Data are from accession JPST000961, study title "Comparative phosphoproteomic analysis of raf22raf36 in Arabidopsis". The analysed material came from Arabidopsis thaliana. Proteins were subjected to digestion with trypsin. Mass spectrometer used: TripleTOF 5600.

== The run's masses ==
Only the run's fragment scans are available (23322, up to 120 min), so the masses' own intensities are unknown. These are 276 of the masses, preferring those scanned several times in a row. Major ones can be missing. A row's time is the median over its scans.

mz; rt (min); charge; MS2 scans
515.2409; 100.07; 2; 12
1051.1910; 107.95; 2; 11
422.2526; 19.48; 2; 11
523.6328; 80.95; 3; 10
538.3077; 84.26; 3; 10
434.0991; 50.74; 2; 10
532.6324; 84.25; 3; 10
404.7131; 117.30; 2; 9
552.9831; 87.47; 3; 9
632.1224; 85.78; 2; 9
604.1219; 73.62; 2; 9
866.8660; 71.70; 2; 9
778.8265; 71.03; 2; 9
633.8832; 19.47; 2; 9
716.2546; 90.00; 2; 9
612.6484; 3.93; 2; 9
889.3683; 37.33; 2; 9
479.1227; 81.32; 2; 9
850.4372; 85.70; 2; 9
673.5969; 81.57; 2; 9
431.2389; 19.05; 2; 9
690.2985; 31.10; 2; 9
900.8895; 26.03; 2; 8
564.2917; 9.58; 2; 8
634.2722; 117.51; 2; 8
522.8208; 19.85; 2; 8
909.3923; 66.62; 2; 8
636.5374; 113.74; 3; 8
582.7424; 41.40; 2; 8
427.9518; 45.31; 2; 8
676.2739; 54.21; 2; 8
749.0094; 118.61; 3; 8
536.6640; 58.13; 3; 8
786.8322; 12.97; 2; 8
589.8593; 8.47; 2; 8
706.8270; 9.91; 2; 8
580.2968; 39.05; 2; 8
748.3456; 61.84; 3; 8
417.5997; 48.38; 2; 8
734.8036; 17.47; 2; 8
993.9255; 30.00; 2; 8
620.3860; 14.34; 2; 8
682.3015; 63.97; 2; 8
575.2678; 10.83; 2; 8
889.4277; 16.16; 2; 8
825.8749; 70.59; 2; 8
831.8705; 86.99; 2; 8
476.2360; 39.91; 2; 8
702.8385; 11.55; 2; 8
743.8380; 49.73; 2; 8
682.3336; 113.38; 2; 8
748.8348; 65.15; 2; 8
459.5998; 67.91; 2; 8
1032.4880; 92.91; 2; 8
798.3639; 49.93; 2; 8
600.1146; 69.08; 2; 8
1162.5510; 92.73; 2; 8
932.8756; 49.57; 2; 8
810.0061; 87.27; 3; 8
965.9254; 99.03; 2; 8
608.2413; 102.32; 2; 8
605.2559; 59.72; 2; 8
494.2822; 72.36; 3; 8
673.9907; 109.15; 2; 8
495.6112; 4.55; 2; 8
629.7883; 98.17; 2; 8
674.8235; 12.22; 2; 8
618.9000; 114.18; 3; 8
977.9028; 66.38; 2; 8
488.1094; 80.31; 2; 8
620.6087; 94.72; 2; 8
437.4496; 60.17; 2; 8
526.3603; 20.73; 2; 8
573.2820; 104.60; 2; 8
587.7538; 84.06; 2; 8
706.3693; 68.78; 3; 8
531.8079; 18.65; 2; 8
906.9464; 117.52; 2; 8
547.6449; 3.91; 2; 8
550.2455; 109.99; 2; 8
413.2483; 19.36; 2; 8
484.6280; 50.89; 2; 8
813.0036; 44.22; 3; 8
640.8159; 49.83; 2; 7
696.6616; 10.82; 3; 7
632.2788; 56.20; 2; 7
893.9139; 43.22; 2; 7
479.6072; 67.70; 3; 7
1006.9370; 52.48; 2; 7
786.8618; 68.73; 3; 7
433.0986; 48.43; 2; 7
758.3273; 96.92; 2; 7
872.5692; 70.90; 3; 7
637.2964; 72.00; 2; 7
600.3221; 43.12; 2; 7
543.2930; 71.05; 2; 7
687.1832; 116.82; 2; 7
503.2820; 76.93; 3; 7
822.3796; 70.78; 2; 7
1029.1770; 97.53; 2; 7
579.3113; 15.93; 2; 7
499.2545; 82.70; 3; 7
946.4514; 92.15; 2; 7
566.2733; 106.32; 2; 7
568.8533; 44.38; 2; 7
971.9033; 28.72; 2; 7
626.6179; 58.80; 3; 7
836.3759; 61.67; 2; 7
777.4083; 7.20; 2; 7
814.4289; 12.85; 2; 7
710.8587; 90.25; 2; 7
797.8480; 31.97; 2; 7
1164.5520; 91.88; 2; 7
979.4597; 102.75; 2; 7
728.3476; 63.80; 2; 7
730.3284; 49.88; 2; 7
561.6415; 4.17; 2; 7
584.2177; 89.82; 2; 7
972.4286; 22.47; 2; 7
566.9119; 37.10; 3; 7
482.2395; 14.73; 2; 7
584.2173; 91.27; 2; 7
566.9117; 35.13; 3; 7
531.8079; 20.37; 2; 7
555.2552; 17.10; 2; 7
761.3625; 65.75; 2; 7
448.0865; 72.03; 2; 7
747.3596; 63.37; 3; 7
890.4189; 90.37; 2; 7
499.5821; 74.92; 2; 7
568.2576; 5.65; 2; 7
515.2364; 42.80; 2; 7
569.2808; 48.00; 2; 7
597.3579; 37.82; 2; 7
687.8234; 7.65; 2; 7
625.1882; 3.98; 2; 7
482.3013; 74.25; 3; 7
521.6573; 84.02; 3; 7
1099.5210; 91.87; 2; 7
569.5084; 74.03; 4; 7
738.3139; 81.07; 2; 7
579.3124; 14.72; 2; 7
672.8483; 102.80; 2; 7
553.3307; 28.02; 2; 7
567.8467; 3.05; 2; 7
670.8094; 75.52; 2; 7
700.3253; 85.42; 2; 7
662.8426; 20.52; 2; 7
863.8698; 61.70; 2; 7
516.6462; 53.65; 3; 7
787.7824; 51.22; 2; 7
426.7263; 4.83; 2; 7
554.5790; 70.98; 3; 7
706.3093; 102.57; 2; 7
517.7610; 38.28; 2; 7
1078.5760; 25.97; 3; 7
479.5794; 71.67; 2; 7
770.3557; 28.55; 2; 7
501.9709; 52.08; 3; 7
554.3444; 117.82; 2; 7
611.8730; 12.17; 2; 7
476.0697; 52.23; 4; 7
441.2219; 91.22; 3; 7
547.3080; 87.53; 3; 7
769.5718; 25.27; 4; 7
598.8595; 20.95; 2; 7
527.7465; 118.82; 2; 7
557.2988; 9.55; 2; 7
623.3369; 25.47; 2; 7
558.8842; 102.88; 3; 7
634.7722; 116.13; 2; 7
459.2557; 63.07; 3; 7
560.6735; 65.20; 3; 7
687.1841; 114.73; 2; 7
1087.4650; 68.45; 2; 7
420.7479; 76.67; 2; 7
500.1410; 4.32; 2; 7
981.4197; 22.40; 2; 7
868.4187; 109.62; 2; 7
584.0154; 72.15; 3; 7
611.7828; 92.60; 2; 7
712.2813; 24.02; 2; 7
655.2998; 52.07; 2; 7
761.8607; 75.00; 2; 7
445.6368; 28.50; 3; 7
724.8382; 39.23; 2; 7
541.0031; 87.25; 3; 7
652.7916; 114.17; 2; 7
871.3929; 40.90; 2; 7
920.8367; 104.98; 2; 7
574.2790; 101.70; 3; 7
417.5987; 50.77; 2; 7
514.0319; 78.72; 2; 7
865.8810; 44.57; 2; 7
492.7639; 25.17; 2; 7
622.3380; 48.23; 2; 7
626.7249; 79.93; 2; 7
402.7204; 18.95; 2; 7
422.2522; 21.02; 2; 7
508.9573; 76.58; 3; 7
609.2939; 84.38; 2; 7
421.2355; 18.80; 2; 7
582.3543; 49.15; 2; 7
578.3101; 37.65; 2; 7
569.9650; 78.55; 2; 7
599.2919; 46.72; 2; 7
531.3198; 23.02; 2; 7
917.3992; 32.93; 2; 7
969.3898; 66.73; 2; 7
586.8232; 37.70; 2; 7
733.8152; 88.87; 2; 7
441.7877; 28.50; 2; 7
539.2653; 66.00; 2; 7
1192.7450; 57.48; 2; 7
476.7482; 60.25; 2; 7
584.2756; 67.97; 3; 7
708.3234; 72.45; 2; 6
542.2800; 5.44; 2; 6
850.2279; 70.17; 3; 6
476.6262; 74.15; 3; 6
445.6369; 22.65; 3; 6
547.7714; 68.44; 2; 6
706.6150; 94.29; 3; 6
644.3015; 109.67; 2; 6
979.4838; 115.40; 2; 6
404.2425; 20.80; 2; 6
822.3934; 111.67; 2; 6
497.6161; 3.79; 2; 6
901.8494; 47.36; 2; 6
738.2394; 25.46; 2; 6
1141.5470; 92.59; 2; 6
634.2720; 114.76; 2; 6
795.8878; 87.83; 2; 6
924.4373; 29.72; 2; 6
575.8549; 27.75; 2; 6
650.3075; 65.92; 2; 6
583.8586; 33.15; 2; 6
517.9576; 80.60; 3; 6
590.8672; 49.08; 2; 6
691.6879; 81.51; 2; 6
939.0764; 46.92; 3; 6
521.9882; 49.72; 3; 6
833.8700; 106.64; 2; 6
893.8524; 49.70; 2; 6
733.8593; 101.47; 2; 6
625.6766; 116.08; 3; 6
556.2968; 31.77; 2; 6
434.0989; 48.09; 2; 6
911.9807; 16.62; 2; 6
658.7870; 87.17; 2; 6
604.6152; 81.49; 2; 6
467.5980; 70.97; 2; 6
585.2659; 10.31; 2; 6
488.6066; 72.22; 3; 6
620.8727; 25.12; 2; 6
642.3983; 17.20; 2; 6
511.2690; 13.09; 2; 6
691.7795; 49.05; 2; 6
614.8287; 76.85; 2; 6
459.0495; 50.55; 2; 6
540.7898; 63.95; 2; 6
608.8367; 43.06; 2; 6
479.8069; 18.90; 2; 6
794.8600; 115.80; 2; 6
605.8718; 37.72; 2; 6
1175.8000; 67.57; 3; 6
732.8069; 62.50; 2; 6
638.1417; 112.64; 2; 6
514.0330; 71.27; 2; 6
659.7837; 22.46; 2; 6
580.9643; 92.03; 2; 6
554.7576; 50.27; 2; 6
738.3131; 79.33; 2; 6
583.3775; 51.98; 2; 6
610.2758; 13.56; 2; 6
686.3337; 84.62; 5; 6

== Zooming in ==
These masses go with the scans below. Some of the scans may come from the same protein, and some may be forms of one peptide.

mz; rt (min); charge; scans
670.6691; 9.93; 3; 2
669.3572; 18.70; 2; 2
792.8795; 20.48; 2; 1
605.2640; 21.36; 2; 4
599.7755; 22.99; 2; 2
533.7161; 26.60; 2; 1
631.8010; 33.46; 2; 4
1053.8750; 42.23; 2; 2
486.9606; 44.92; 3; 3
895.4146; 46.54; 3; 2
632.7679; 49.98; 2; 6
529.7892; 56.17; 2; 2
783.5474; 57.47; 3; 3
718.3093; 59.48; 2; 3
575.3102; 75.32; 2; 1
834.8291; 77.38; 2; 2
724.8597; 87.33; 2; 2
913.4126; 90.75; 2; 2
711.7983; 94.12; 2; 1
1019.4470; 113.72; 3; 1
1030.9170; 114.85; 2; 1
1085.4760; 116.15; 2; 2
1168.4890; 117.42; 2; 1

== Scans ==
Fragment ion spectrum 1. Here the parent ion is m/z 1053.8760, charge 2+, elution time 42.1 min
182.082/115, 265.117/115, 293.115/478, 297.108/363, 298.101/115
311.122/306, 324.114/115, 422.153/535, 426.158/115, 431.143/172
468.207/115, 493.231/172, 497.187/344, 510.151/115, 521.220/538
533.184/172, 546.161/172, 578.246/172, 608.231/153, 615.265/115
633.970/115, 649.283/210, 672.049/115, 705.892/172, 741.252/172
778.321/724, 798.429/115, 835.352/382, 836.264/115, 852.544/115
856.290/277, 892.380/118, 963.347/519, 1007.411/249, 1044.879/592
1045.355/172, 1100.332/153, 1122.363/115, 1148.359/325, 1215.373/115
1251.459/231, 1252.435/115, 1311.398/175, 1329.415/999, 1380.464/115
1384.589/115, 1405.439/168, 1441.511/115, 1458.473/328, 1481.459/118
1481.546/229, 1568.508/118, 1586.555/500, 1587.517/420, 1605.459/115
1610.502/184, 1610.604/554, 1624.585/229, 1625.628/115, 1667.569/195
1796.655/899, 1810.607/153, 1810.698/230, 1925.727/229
Best match: YEEVGAEGGDDEDDEGEEY
P(correct): 0.99
Not ruled out: n/a
Fragment annotation: 182.08: y1 | 265.12: a2 | 293.12: b2 | 311.12: y2 | 422.15: b3 | 431.14: internal DEGE | 493.23: a4 | 497.19: y4 | 521.22: b4 | 578.25: b5 | 608.23: y5-H2O | 649.28: b6 | 741.25: y6 | 778.32: b7 | 835.35: b8 | 856.29: y7 | 892.38: b9 | 1007.41: b10 | 1044.88: p-H2O++ | 1045.36: p-NH3++ | 1100.33: y9 | 1215.37: y10 | 1251.46: b12 | 1311.40: y12-H2O | 1329.42: y12 | 1458.47: y13 | 1481.55: b14 | 1568.51: y15-H2O | 1586.56: y15 | 1667.57: b16 | 1796.66: b17

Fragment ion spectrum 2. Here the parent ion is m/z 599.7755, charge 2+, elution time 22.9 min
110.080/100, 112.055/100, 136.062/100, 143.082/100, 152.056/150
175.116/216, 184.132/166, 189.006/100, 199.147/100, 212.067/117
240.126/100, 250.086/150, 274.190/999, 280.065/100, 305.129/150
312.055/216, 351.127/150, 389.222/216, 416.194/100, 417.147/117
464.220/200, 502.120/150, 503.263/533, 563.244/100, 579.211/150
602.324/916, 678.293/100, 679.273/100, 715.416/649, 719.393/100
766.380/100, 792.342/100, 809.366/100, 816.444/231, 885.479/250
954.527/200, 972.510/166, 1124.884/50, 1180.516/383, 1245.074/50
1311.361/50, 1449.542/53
Best match: QSS(+79.97)TLVNDVR
P(correct): 0.60
Not ruled out: QSST(+79.97)LVNDVR - 0.20; QS(+79.97)STLVNDVR - 0.15
Localization is not certain.
Fragment annotation under the best match: 175.12: y1 | 274.19: y2 | 389.22: y3 | 503.26: y4 | 579.21: b5-H2O | 602.32: y5 | 678.29: b6-H2O | 679.27: b6-NH3 | 715.42: y6 | 792.34: b7-H2O | 816.44: y7 | 885.48: y8-H3PO4 | 972.51: y9-H3PO4

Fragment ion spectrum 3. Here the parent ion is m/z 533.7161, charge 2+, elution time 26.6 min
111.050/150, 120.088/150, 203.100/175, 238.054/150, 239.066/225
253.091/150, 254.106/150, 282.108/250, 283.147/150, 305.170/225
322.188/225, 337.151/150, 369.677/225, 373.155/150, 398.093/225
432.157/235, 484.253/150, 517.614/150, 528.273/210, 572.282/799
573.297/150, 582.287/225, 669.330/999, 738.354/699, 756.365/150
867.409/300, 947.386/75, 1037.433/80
Best match: TES(+79.97)PSYFR
P(correct): 0.75
Not ruled out: T(+79.97)ESPSYFR - 0.20
Localization is not certain.
Fragment annotation under the best match: 203.10: a2 | 322.19: y2 | 369.68: y6-H3PO4++ | 398.09: b3 | 572.28: y4 | 669.33: y5 | 738.35: y6-H3PO4 | 867.41: y7-H3PO4

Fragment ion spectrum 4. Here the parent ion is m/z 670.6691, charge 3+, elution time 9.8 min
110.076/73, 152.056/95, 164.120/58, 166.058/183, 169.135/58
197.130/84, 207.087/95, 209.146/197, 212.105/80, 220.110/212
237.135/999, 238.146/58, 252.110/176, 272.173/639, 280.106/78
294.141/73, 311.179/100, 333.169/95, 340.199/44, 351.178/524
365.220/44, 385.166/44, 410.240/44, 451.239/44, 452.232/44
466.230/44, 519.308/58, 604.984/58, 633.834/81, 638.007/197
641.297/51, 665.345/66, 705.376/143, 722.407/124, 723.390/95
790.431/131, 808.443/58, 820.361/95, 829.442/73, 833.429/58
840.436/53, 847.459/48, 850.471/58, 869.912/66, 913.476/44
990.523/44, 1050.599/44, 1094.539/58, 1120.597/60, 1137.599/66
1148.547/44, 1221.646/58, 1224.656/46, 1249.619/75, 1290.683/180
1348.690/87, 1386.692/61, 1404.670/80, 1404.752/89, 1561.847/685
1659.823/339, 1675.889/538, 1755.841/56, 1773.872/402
Best match: VHNPVVESSIQPQRS(+79.97)PR
P(correct): 0.95
Not ruled out: n/a
Fragment annotation: 169.14: internal PV-CO | 197.13: internal PV | 212.11: internal NP | 237.14: b2 | 252.11: internal HN | 272.17: y2 | 333.17: b3-H2O | 351.18: b3 | 410.24: internal NPVV | 466.23: b9-H2O++ | 633.83: y11-H3PO4++ | 638.01: p-H3PO4+++ | 722.41: y6-H3PO4 | 850.47: y7-H3PO4 | 869.91: b15++ | 1050.60: y9-H3PO4 | 1137.60: y10-H3PO4 | 1148.55: y9 | 1561.85: y14-H3PO4 | 1659.82: y14 | 1675.89: y15-H3PO4 | 1755.84: y15-H2O | 1773.87: y15

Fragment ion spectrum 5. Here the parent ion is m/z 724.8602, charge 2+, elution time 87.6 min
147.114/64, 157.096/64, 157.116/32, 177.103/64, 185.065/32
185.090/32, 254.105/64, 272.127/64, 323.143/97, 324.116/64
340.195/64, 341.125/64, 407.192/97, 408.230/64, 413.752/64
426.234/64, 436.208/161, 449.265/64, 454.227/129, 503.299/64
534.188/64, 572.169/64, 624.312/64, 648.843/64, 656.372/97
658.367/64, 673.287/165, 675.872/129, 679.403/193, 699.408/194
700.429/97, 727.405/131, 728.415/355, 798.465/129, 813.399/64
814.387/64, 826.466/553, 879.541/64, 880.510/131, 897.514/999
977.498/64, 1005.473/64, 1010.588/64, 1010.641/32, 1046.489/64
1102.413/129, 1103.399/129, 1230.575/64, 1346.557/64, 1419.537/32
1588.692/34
Best match: SPSS(+79.97)LPPSLSLQR
P(correct): 0.40
Not ruled out: S(+79.97)PSSLPPSLSLQR - 0.40; SPS(+79.97)SLPPSLSLQR - 0.10
Localization is not certain.
Fragment annotation under the best match: 157.10: a2 | 185.09: b2 | 272.13: b3 | 449.27: y8++ | 454.23: b5-H3PO4 | 503.30: y4 | 534.19: b5-H2O | 624.31: y11-NH3++ | 675.87: p-H3PO4++ | 897.51: y8 | 1010.59: y9

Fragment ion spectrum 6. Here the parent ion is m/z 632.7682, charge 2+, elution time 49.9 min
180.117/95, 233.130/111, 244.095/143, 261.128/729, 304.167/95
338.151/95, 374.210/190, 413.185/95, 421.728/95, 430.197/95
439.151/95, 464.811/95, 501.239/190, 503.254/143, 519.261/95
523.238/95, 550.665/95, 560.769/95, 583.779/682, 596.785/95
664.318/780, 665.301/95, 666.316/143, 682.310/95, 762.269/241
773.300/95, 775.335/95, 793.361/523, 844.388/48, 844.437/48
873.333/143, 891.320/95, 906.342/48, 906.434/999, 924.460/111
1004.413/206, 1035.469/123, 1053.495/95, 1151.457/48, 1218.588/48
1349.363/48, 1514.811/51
Best match: LM(+15.99)LEYAGS(+79.97)ER
P(correct): 0.99
Not ruled out: n/a
Fragment annotation: 233.13: a2 | 261.13: b2 | 304.17: y2 | 374.21: b3 | 430.20: y4-H3PO4 | 501.24: y5-H3PO4 | 503.25: b4 | 583.78: p-H3PO4++ | 664.32: y6-H3PO4 | 666.32: b5 | 762.27: y6 | 793.36: y7-H3PO4 | 891.32: y7 | 906.43: y8-H3PO4 | 1004.41: y8 | 1151.46: y9

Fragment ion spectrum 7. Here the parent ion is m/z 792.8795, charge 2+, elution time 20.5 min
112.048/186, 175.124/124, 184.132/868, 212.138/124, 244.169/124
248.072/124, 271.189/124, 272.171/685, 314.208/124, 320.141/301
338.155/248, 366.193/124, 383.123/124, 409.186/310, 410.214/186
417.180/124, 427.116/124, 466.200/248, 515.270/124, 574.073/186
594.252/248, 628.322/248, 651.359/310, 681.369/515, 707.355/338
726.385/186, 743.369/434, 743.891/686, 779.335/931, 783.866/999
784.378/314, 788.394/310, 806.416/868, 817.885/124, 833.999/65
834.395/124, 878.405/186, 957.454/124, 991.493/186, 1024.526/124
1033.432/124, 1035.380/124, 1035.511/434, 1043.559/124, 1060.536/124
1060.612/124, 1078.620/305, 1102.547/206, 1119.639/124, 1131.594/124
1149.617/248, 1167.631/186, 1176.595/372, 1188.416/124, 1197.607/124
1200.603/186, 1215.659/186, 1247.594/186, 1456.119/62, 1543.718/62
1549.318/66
Best match: EAHAGQLVPVGSS(+79.97)PR
P(correct): 0.90
Not ruled out: EAHAGQLVPVGS(+79.97)SPR - 0.05
Localization is not certain.
Fragment annotation under the best match: 272.17: y2 | 320.14: b3-H2O | 409.19: b4 | 466.20: b5 | 594.25: b6 | 681.37: y7-H3PO4 | 707.36: b7 | 743.89: p-H3PO4++ | 779.34: y7 | 783.87: p-H2O++ | 784.38: p-NH3++ | 788.39: b8-H2O | 806.42: b8 | 878.41: y8 | 991.49: y9 | 1078.62: y11-H3PO4 | 1102.55: y10-NH3 | 1149.62: y12-H3PO4 | 1176.60: y11 | 1247.59: y12

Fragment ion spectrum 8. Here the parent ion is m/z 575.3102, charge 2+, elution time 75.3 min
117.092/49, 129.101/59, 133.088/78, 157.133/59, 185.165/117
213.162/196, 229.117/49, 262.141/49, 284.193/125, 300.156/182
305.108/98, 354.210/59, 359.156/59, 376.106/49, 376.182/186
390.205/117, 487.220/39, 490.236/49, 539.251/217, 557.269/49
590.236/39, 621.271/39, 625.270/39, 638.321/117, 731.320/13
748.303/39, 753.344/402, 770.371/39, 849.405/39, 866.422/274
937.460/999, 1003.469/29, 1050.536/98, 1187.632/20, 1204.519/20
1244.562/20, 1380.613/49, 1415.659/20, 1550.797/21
Best match: VLALDVYNDK
P(correct): 0.99
Not ruled out: n/a
Fragment annotation: 129.10: y1-H2O | 185.17: a2 | 213.16: b2 | 229.12: internal LD | 262.14: y2 | 284.19: b3 | 300.16: internal ALD | 359.16: y3-NH3 | 376.18: y3 | 539.25: y4 | 638.32: y5 | 753.34: y6 | 849.41: y7-NH3 | 866.42: y7 | 937.46: y8 | 1050.54: y9

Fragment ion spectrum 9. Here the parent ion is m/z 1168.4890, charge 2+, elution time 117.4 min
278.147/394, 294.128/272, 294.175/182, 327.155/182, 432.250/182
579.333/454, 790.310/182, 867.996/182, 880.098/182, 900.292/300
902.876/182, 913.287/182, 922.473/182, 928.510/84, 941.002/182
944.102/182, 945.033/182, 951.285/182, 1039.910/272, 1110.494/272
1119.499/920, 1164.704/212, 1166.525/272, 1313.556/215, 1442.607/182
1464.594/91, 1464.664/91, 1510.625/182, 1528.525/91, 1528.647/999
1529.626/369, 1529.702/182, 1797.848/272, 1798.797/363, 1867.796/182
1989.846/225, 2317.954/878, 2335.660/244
Best match: ASVNS(+79.97)PTASQM(+15.99)DELDDFSIGR
P(correct): 0.85
Not ruled out: n/a
Fragment annotation: 432.25: y4 | 579.33: y5 | 790.31: b8-H2O | 922.47: y8 | 1039.91: y18++ | 1119.50: p-H3PO4++ | 1166.53: y10 | 1313.56: y11 | 1510.63: y13-H2O | 1528.65: y13

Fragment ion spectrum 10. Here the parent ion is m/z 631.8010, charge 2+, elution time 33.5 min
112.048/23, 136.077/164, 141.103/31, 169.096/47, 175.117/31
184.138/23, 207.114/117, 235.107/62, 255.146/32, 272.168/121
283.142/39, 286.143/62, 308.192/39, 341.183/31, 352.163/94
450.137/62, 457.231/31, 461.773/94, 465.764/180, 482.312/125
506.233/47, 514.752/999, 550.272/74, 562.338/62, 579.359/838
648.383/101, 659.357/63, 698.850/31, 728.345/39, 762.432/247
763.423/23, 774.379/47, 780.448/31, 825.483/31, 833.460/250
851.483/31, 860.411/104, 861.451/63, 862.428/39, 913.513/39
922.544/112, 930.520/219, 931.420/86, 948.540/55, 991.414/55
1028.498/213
Best match: YAPANS(+79.97)PPLPR
P(correct): 0.99
Not ruled out: n/a
Fragment annotation: 136.08: imm Y | 141.10: internal AP-CO | 169.10: internal AP | 175.12: y1 | 207.11: a2 | 235.11: b2 | 255.15: y2-NH3 | 272.17: y2 | 283.14: internal PAN | 450.14: internal PANS(+79.97) | 465.76: y9-H3PO4++ | 482.31: y4 | 506.23: y9-NH3++ | 514.75: y9++ | 550.27: y10++ | 562.34: y5-NH3 | 579.36: y5 | 648.38: y6-H3PO4 | 728.35: y6-H2O | 762.43: y7-H3PO4 | 833.46: y8-H3PO4 | 860.41: y7 | 930.52: y9-H3PO4 | 991.41: b9 | 1028.50: y9

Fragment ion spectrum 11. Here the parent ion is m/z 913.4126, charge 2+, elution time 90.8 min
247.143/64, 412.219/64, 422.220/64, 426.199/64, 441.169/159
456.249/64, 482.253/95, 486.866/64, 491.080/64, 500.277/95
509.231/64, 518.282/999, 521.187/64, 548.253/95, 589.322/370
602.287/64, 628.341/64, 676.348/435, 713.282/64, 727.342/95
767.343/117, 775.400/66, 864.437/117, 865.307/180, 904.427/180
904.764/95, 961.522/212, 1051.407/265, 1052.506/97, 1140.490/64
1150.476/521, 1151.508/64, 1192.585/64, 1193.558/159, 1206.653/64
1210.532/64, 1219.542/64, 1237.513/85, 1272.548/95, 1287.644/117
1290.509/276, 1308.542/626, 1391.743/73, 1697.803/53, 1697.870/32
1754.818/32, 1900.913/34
Best match: DNQT(+79.97)PTQSVVSAPTSTL
P(correct): 0.85
Not ruled out: n/a
Fragment annotation: 441.17: b4-H3PO4 | 500.28: y5-H2O | 518.28: y5 | 589.32: y6 | 676.35: y7 | 864.44: p-H3PO4++ | 865.31: b7 | 961.52: y10 | 1051.41: b9 | 1052.51: b10-H3PO4 | 1150.48: b10 | 1237.51: b11 | 1308.54: b12

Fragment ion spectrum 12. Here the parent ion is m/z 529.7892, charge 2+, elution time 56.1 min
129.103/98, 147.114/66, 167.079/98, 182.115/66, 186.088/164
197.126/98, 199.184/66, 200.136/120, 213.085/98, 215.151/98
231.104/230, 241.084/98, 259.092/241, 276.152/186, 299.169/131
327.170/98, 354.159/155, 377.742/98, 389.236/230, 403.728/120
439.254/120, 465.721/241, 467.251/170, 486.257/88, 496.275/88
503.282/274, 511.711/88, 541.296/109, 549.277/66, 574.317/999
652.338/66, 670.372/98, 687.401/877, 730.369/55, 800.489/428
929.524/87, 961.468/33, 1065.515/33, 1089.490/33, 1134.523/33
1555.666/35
Best match: EEIIANLEK
P(correct): 0.99
Not ruled out: n/a
Fragment annotation: 129.10: y1-H2O | 147.11: y1 | 186.09: internal AN | 241.08: b2-H2O | 259.09: b2 | 276.15: y2 | 299.17: internal IAN | 354.16: b3-H2O | 389.24: y3 | 467.25: b4-H2O | 486.26: y4-NH3 | 503.28: y4 | 574.32: y5 | 652.34: b6-H2O | 670.37: y6-NH3 | 687.40: y6 | 800.49: y7 | 929.52: y8

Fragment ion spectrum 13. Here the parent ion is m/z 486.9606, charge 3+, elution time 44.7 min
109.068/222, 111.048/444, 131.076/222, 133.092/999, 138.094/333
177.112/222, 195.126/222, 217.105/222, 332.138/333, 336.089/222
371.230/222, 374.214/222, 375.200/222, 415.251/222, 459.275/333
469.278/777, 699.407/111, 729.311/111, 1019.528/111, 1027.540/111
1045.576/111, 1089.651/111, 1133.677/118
Best match: unknown

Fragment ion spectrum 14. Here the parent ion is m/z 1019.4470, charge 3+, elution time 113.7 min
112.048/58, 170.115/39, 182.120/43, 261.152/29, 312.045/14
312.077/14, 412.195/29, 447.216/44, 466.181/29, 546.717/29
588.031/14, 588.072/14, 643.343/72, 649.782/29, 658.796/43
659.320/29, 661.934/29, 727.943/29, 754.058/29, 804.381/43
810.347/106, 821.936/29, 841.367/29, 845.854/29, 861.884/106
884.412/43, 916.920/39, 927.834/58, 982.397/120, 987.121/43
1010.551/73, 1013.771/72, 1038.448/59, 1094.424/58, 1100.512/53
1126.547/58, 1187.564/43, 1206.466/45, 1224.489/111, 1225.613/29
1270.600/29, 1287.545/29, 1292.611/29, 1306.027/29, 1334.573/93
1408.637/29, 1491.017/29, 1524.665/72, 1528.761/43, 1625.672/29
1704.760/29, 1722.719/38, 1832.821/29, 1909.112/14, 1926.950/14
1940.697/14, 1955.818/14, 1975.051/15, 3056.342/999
Best match: VSEGKPNEASTSM(+15.99)PTSNVNQGDS(+79.97)PVADGGK
P(correct): 0.90
Not ruled out: n/a
Fragment annotation: 261.15: y3 | 412.20: b8-H2O++ | 447.22: y5 | 546.72: y11-H2O++ | 643.34: y7 | 658.80: b13-H2O++ | 810.35: y8 | 861.88: y17++ | 884.41: y10-H3PO4 | 916.92: b18++ | 982.40: y10 | 1013.77: p-NH3+++ | 1100.51: b11 | 1187.56: b12 | 1206.47: y12-H2O | 1224.49: y12 | 1334.57: b13 | 1625.67: y16 | 1722.72: y17 | 1832.82: b18

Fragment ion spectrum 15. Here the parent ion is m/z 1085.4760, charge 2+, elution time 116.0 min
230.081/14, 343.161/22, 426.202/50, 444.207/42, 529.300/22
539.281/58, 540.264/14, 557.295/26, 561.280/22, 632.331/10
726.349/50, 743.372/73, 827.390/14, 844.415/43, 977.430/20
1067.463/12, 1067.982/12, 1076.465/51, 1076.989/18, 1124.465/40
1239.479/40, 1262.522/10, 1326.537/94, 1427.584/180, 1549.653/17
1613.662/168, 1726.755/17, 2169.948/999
Best match: DNLTLWTSDM(+15.99)TDEAGDEIK
P(correct): 0.99
Not ruled out: n/a
Fragment annotation: 230.08: b2 | 343.16: b3 | 426.20: b4-H2O | 444.21: b4 | 529.30: a5 | 539.28: b5-H2O | 540.26: b5-NH3 | 557.30: b5 | 561.28: y5 | 632.33: y6 | 726.35: b6-NH3 | 743.37: b6 | 827.39: b7-NH3 | 844.42: b7 | 977.43: y9 | 1076.47: p-H2O++ | 1124.47: y10 | 1326.54: y12 | 1427.58: y13 | 1613.66: y14 | 1726.76: y15 | 2169.95: p

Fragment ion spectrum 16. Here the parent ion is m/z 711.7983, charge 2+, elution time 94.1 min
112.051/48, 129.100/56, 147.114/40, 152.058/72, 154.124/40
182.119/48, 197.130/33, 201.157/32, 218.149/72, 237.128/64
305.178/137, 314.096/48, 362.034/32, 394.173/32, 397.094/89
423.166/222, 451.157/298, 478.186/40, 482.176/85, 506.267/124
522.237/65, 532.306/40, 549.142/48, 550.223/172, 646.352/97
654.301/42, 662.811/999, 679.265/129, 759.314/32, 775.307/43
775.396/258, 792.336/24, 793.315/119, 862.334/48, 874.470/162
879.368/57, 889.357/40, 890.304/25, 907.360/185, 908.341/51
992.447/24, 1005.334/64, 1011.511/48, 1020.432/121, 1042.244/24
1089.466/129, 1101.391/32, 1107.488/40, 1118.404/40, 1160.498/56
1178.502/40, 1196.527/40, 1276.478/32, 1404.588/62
Best match: S(+79.97)EDHVENNLSAK
P(correct): 0.99
Not ruled out: n/a
Fragment annotation: 147.11: y1 | 218.15: y2 | 305.18: y3 | 314.10: b3-H3PO4 | 451.16: b4-H3PO4 | 506.27: y9++ | 532.31: y5 | 549.14: b4 | 550.22: b5-H3PO4 | 646.35: y6 | 662.81: p-H3PO4++ | 679.27: b6-H3PO4 | 775.40: y7 | 793.32: b7-H3PO4 | 874.47: y8 | 907.36: b8-H3PO4 | 1005.33: b8 | 1011.51: y9 | 1020.43: b9-H3PO4 | 1101.39: b9-NH3 | 1107.49: b10-H3PO4 | 1118.40: b9 | 1178.50: b11-H3PO4 | 1276.48: b11

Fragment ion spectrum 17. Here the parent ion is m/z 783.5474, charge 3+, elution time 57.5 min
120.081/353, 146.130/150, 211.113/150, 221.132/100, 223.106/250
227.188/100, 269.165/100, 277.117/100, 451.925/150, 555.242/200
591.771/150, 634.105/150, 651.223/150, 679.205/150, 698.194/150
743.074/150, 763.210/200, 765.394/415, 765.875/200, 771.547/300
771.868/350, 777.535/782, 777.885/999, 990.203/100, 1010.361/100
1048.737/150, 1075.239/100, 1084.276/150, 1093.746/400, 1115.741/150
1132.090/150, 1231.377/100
Best match: no confident match

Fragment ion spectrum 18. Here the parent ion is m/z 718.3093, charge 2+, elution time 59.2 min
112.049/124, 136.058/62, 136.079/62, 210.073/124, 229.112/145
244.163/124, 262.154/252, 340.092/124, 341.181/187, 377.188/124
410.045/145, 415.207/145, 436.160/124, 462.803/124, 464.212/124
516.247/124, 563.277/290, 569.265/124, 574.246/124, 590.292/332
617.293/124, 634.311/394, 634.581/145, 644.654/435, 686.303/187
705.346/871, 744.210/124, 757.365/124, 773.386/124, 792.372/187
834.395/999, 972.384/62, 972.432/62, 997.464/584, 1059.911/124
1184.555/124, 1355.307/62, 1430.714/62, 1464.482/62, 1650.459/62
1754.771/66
Best match: ASS(+79.97)LYEAAVSDSR
P(correct): 0.60
Not ruled out: AS(+79.97)SLYEAAVSDSR - 0.35
Localization is not certain.
Fragment annotation under the best match: 262.15: y2 | 341.18: b4-H3PO4 | 464.21: y4 | 563.28: y5 | 590.29: y11-H3PO4++ | 617.29: y6-NH3 | 634.31: y6 | 705.35: y7 | 834.40: y8 | 997.46: y9

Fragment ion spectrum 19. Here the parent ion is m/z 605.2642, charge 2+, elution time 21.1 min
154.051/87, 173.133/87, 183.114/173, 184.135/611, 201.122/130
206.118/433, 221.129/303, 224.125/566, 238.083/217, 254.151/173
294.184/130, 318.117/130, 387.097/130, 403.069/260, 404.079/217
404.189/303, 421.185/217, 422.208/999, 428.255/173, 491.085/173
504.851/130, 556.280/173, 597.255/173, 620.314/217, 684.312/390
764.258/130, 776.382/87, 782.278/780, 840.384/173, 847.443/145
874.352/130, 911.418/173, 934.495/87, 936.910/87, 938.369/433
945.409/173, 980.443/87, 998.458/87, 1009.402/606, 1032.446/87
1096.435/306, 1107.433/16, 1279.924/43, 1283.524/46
Best match: ISAGVSSM(+15.99)S(+79.97)FK
P(correct): 0.80
Not ruled out: ISAGVSS(+79.97)M(+15.99)SFK - 0.15; ISAGVS(+79.97)SM(+15.99)SFK - 0.05
Localization is not certain.
Fragment annotation under the best match: 183.11: b2-H2O | 201.12: b2 | 254.15: b3-H2O | 294.18: y2 | 428.26: b5 | 556.28: p-H3PO4++ | 684.31: y6-H3PO4 | 764.26: y6-H2O | 782.28: y6 | 840.38: y8-H3PO4 | 911.42: y9-H3PO4 | 938.37: y8 | 945.41: y9-CH4SO | 998.46: y10-H3PO4 | 1009.40: y9 | 1096.44: y10

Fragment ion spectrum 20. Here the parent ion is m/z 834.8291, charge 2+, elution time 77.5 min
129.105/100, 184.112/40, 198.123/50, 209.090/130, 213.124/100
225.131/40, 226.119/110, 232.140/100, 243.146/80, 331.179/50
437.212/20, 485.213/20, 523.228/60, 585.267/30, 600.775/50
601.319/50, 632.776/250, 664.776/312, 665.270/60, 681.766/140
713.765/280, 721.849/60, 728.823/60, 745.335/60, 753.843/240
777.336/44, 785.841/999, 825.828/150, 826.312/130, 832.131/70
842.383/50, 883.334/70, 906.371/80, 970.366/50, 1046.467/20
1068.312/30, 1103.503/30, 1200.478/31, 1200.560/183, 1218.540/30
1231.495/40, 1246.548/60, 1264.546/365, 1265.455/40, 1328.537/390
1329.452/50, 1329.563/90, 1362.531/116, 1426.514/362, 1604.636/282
Best match: NKPGGFSSM(+15.99)GS(+79.97)M(+15.99)GSGR
P(correct): 0.45
Not ruled out: NKPGGFSS(+79.97)M(+15.99)GSM(+15.99)GSGR - 0.30; NKPGGFS(+79.97)SM(+15.99)GSM(+15.99)GSGR - 0.10; NKPGGFSSM(+15.99)GSM(+15.99)GS(+79.97)GR - 0.05
Localization is not certain.
Fragment annotation under the best match: 225.13: b2-H2O | 226.12: b2-NH3 | 232.14: y2 | 243.15: b2 | 437.21: b5-NH3 | 523.23: y5 | 601.32: b6 | 664.78: y14-H3PO4++ | 681.77: y14-CH4SO++ | 713.77: y14++ | 728.82: y15-H3PO4++ | 785.84: p-H3PO4++ | 825.83: p-H2O++ | 826.31: p-NH3++ | 883.33: y9-H3PO4 | 970.37: y10-H3PO4 | 1231.50: y13-H3PO4 | 1265.46: y13-CH4SO | 1328.54: y14-H3PO4 | 1329.45: y13 | 1426.51: y14

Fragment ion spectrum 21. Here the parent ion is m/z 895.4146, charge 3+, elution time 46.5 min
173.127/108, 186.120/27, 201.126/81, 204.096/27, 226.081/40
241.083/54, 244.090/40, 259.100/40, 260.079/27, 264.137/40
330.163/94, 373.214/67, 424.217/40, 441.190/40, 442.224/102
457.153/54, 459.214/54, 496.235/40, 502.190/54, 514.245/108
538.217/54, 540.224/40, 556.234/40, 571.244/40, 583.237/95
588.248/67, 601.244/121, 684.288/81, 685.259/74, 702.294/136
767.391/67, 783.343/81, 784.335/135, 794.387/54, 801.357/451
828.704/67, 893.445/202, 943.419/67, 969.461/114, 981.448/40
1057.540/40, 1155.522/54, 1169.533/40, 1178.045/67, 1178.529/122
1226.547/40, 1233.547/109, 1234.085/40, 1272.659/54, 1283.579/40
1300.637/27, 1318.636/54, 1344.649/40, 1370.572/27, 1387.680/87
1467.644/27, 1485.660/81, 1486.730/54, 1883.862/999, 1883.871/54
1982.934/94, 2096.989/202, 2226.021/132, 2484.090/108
Best match: SIEEENVPTTVDSGAADTTVKS(+79.97)PEK
P(correct): 0.95
Not ruled out: n/a
Fragment annotation: 173.13: a2 | 201.13: b2 | 330.16: b3 | 373.21: y3 | 441.19: b4-H2O | 442.22: y4-H3PO4 | 459.21: b4 | 588.25: b5 | 684.29: b6-H2O | 685.26: b6-NH3 | 702.29: b6 | 783.34: b7-H2O | 784.34: b7-NH3 | 794.39: y16-H3PO4++ | 801.36: b7 | 828.70: y23+++ | 893.45: y18-H3PO4++ | 969.46: y8 | 981.45: b9-H2O | 1057.54: y10-H3PO4 | 1155.52: y10 | 1169.53: y22-NH3++ | 1178.05: y22++ | 1226.55: y11 | 1233.55: y23-H2O++ | 1272.66: y13-H3PO4 | 1283.58: y12 | 1387.68: y14-H3PO4 | 1467.64: y14-H2O | 1485.66: y14 | 1486.73: y15-H3PO4 | 1883.86: y18 | 1982.93: y19 | 2096.99: y20 | 2226.02: y21 | 2484.09: y23

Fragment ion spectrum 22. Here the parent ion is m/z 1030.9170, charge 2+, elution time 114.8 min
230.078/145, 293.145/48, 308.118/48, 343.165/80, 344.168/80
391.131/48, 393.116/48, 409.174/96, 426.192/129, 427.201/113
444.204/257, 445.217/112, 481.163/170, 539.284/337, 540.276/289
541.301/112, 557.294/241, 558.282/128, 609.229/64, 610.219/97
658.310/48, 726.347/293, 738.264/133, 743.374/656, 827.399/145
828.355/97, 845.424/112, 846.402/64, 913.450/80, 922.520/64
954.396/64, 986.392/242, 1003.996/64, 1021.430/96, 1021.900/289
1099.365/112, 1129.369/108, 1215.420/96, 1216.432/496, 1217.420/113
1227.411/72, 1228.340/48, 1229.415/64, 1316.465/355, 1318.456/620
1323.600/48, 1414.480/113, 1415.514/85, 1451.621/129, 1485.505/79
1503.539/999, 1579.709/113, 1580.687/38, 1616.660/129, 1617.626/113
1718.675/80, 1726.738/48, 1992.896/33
Best match: no peptide assigned

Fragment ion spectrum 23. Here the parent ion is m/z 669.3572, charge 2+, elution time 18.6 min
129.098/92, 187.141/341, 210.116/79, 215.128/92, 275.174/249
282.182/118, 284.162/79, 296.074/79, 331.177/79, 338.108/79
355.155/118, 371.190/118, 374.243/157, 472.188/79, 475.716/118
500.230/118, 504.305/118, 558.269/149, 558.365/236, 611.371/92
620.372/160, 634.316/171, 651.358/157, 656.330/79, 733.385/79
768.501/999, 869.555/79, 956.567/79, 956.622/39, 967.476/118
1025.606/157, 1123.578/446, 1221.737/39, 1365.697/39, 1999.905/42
Best match: TLS(+79.97)STPLALVGAK
P(correct): 0.75
Not ruled out: TLSS(+79.97)TPLALVGAK - 0.20
Localization is not certain.
Fragment annotation under the best match: 187.14: a2 | 275.17: y3 | 282.18: internal PLA | 284.16: b3-H3PO4 | 371.19: b4-H3PO4 | 374.24: y4 | 558.37: y6 | 620.37: p-H3PO4++ | 768.50: y8 | 869.56: y9 | 956.57: y10 | 1025.61: y11-H3PO4 | 1123.58: y11

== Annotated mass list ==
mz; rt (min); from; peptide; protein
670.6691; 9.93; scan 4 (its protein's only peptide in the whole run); VHNPVVESSIQPQRS(+79.97)PR; IQD31 (rests on one peptide)
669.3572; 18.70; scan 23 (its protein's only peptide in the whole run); TLS(+79.97)STPLALVGAK (site uncertain); CLC-A (or a close relative) (rests on one peptide)
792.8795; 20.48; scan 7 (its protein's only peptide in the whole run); EAHAGQLVPVGSS(+79.97)PR (site uncertain); NUP93A (rests on one peptide)
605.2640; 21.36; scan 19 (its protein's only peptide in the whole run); ISAGVSSM(+15.99)S(+79.97)FK (site uncertain); TOL1 (rests on one peptide)
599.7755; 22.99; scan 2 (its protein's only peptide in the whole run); QSS(+79.97)TLVNDVR (site uncertain); ENHANCED DISEASE RESISTANCE protein (DUF1336) (F4JYC1) (rests on one peptide)
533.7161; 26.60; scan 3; TES(+79.97)PSYFR (site uncertain); Uncharacterized protein T31B5_80 (Q9LYV0)
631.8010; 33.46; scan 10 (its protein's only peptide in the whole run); YAPANS(+79.97)PPLPR; RNA-binding protein-like protein (F4JM55) (rests on one peptide)
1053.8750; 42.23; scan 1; YEEVGAEGGDDEDDEGEEY; TUBA2 (or a close relative)
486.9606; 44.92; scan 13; not assigned; -
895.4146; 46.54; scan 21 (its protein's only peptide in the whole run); SIEEENVPTTVDSGAADTTVKS(+79.97)PEK; At2g30620 (rests on one peptide)
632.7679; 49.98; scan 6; LM(+15.99)LEYAGS(+79.97)ER; CHUP1
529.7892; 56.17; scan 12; EEIIANLEK; TRX3
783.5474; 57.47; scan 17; not assigned; -
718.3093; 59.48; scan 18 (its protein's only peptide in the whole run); ASS(+79.97)LYEAAVSDSR (site uncertain); KIN5D (rests on one peptide)
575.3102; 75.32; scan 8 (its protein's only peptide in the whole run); VLALDVYNDK; AXS1 (or a close relative) (rests on one peptide)
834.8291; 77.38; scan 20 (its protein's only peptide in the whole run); NKPGGFSSM(+15.99)GS(+79.97)M(+15.99)GSGR (site uncertain); At5g05010 (rests on one peptide)
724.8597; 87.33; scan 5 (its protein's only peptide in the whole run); SPSS(+79.97)LPPSLSLQR (site uncertain); hypothetical protein (A0A384KZ18) (rests on one peptide)
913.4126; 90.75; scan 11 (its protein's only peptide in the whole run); DNQT(+79.97)PTQSVVSAPTSTL; RPN3B (rests on one peptide)
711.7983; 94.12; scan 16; S(+79.97)EDHVENNLSAK; RAF24
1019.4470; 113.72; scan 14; VSEGKPNEASTSM(+15.99)PTSNVNQGDS(+79.97)PVADGGK; M3KE1
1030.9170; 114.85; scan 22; not assigned; -
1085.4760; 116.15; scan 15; DNLTLWTSDM(+15.99)TDEAGDEIK; GRF3
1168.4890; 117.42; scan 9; ASVNS(+79.97)PTASQM(+15.99)DELDDFSIGR; AUXI1 (or a close relative)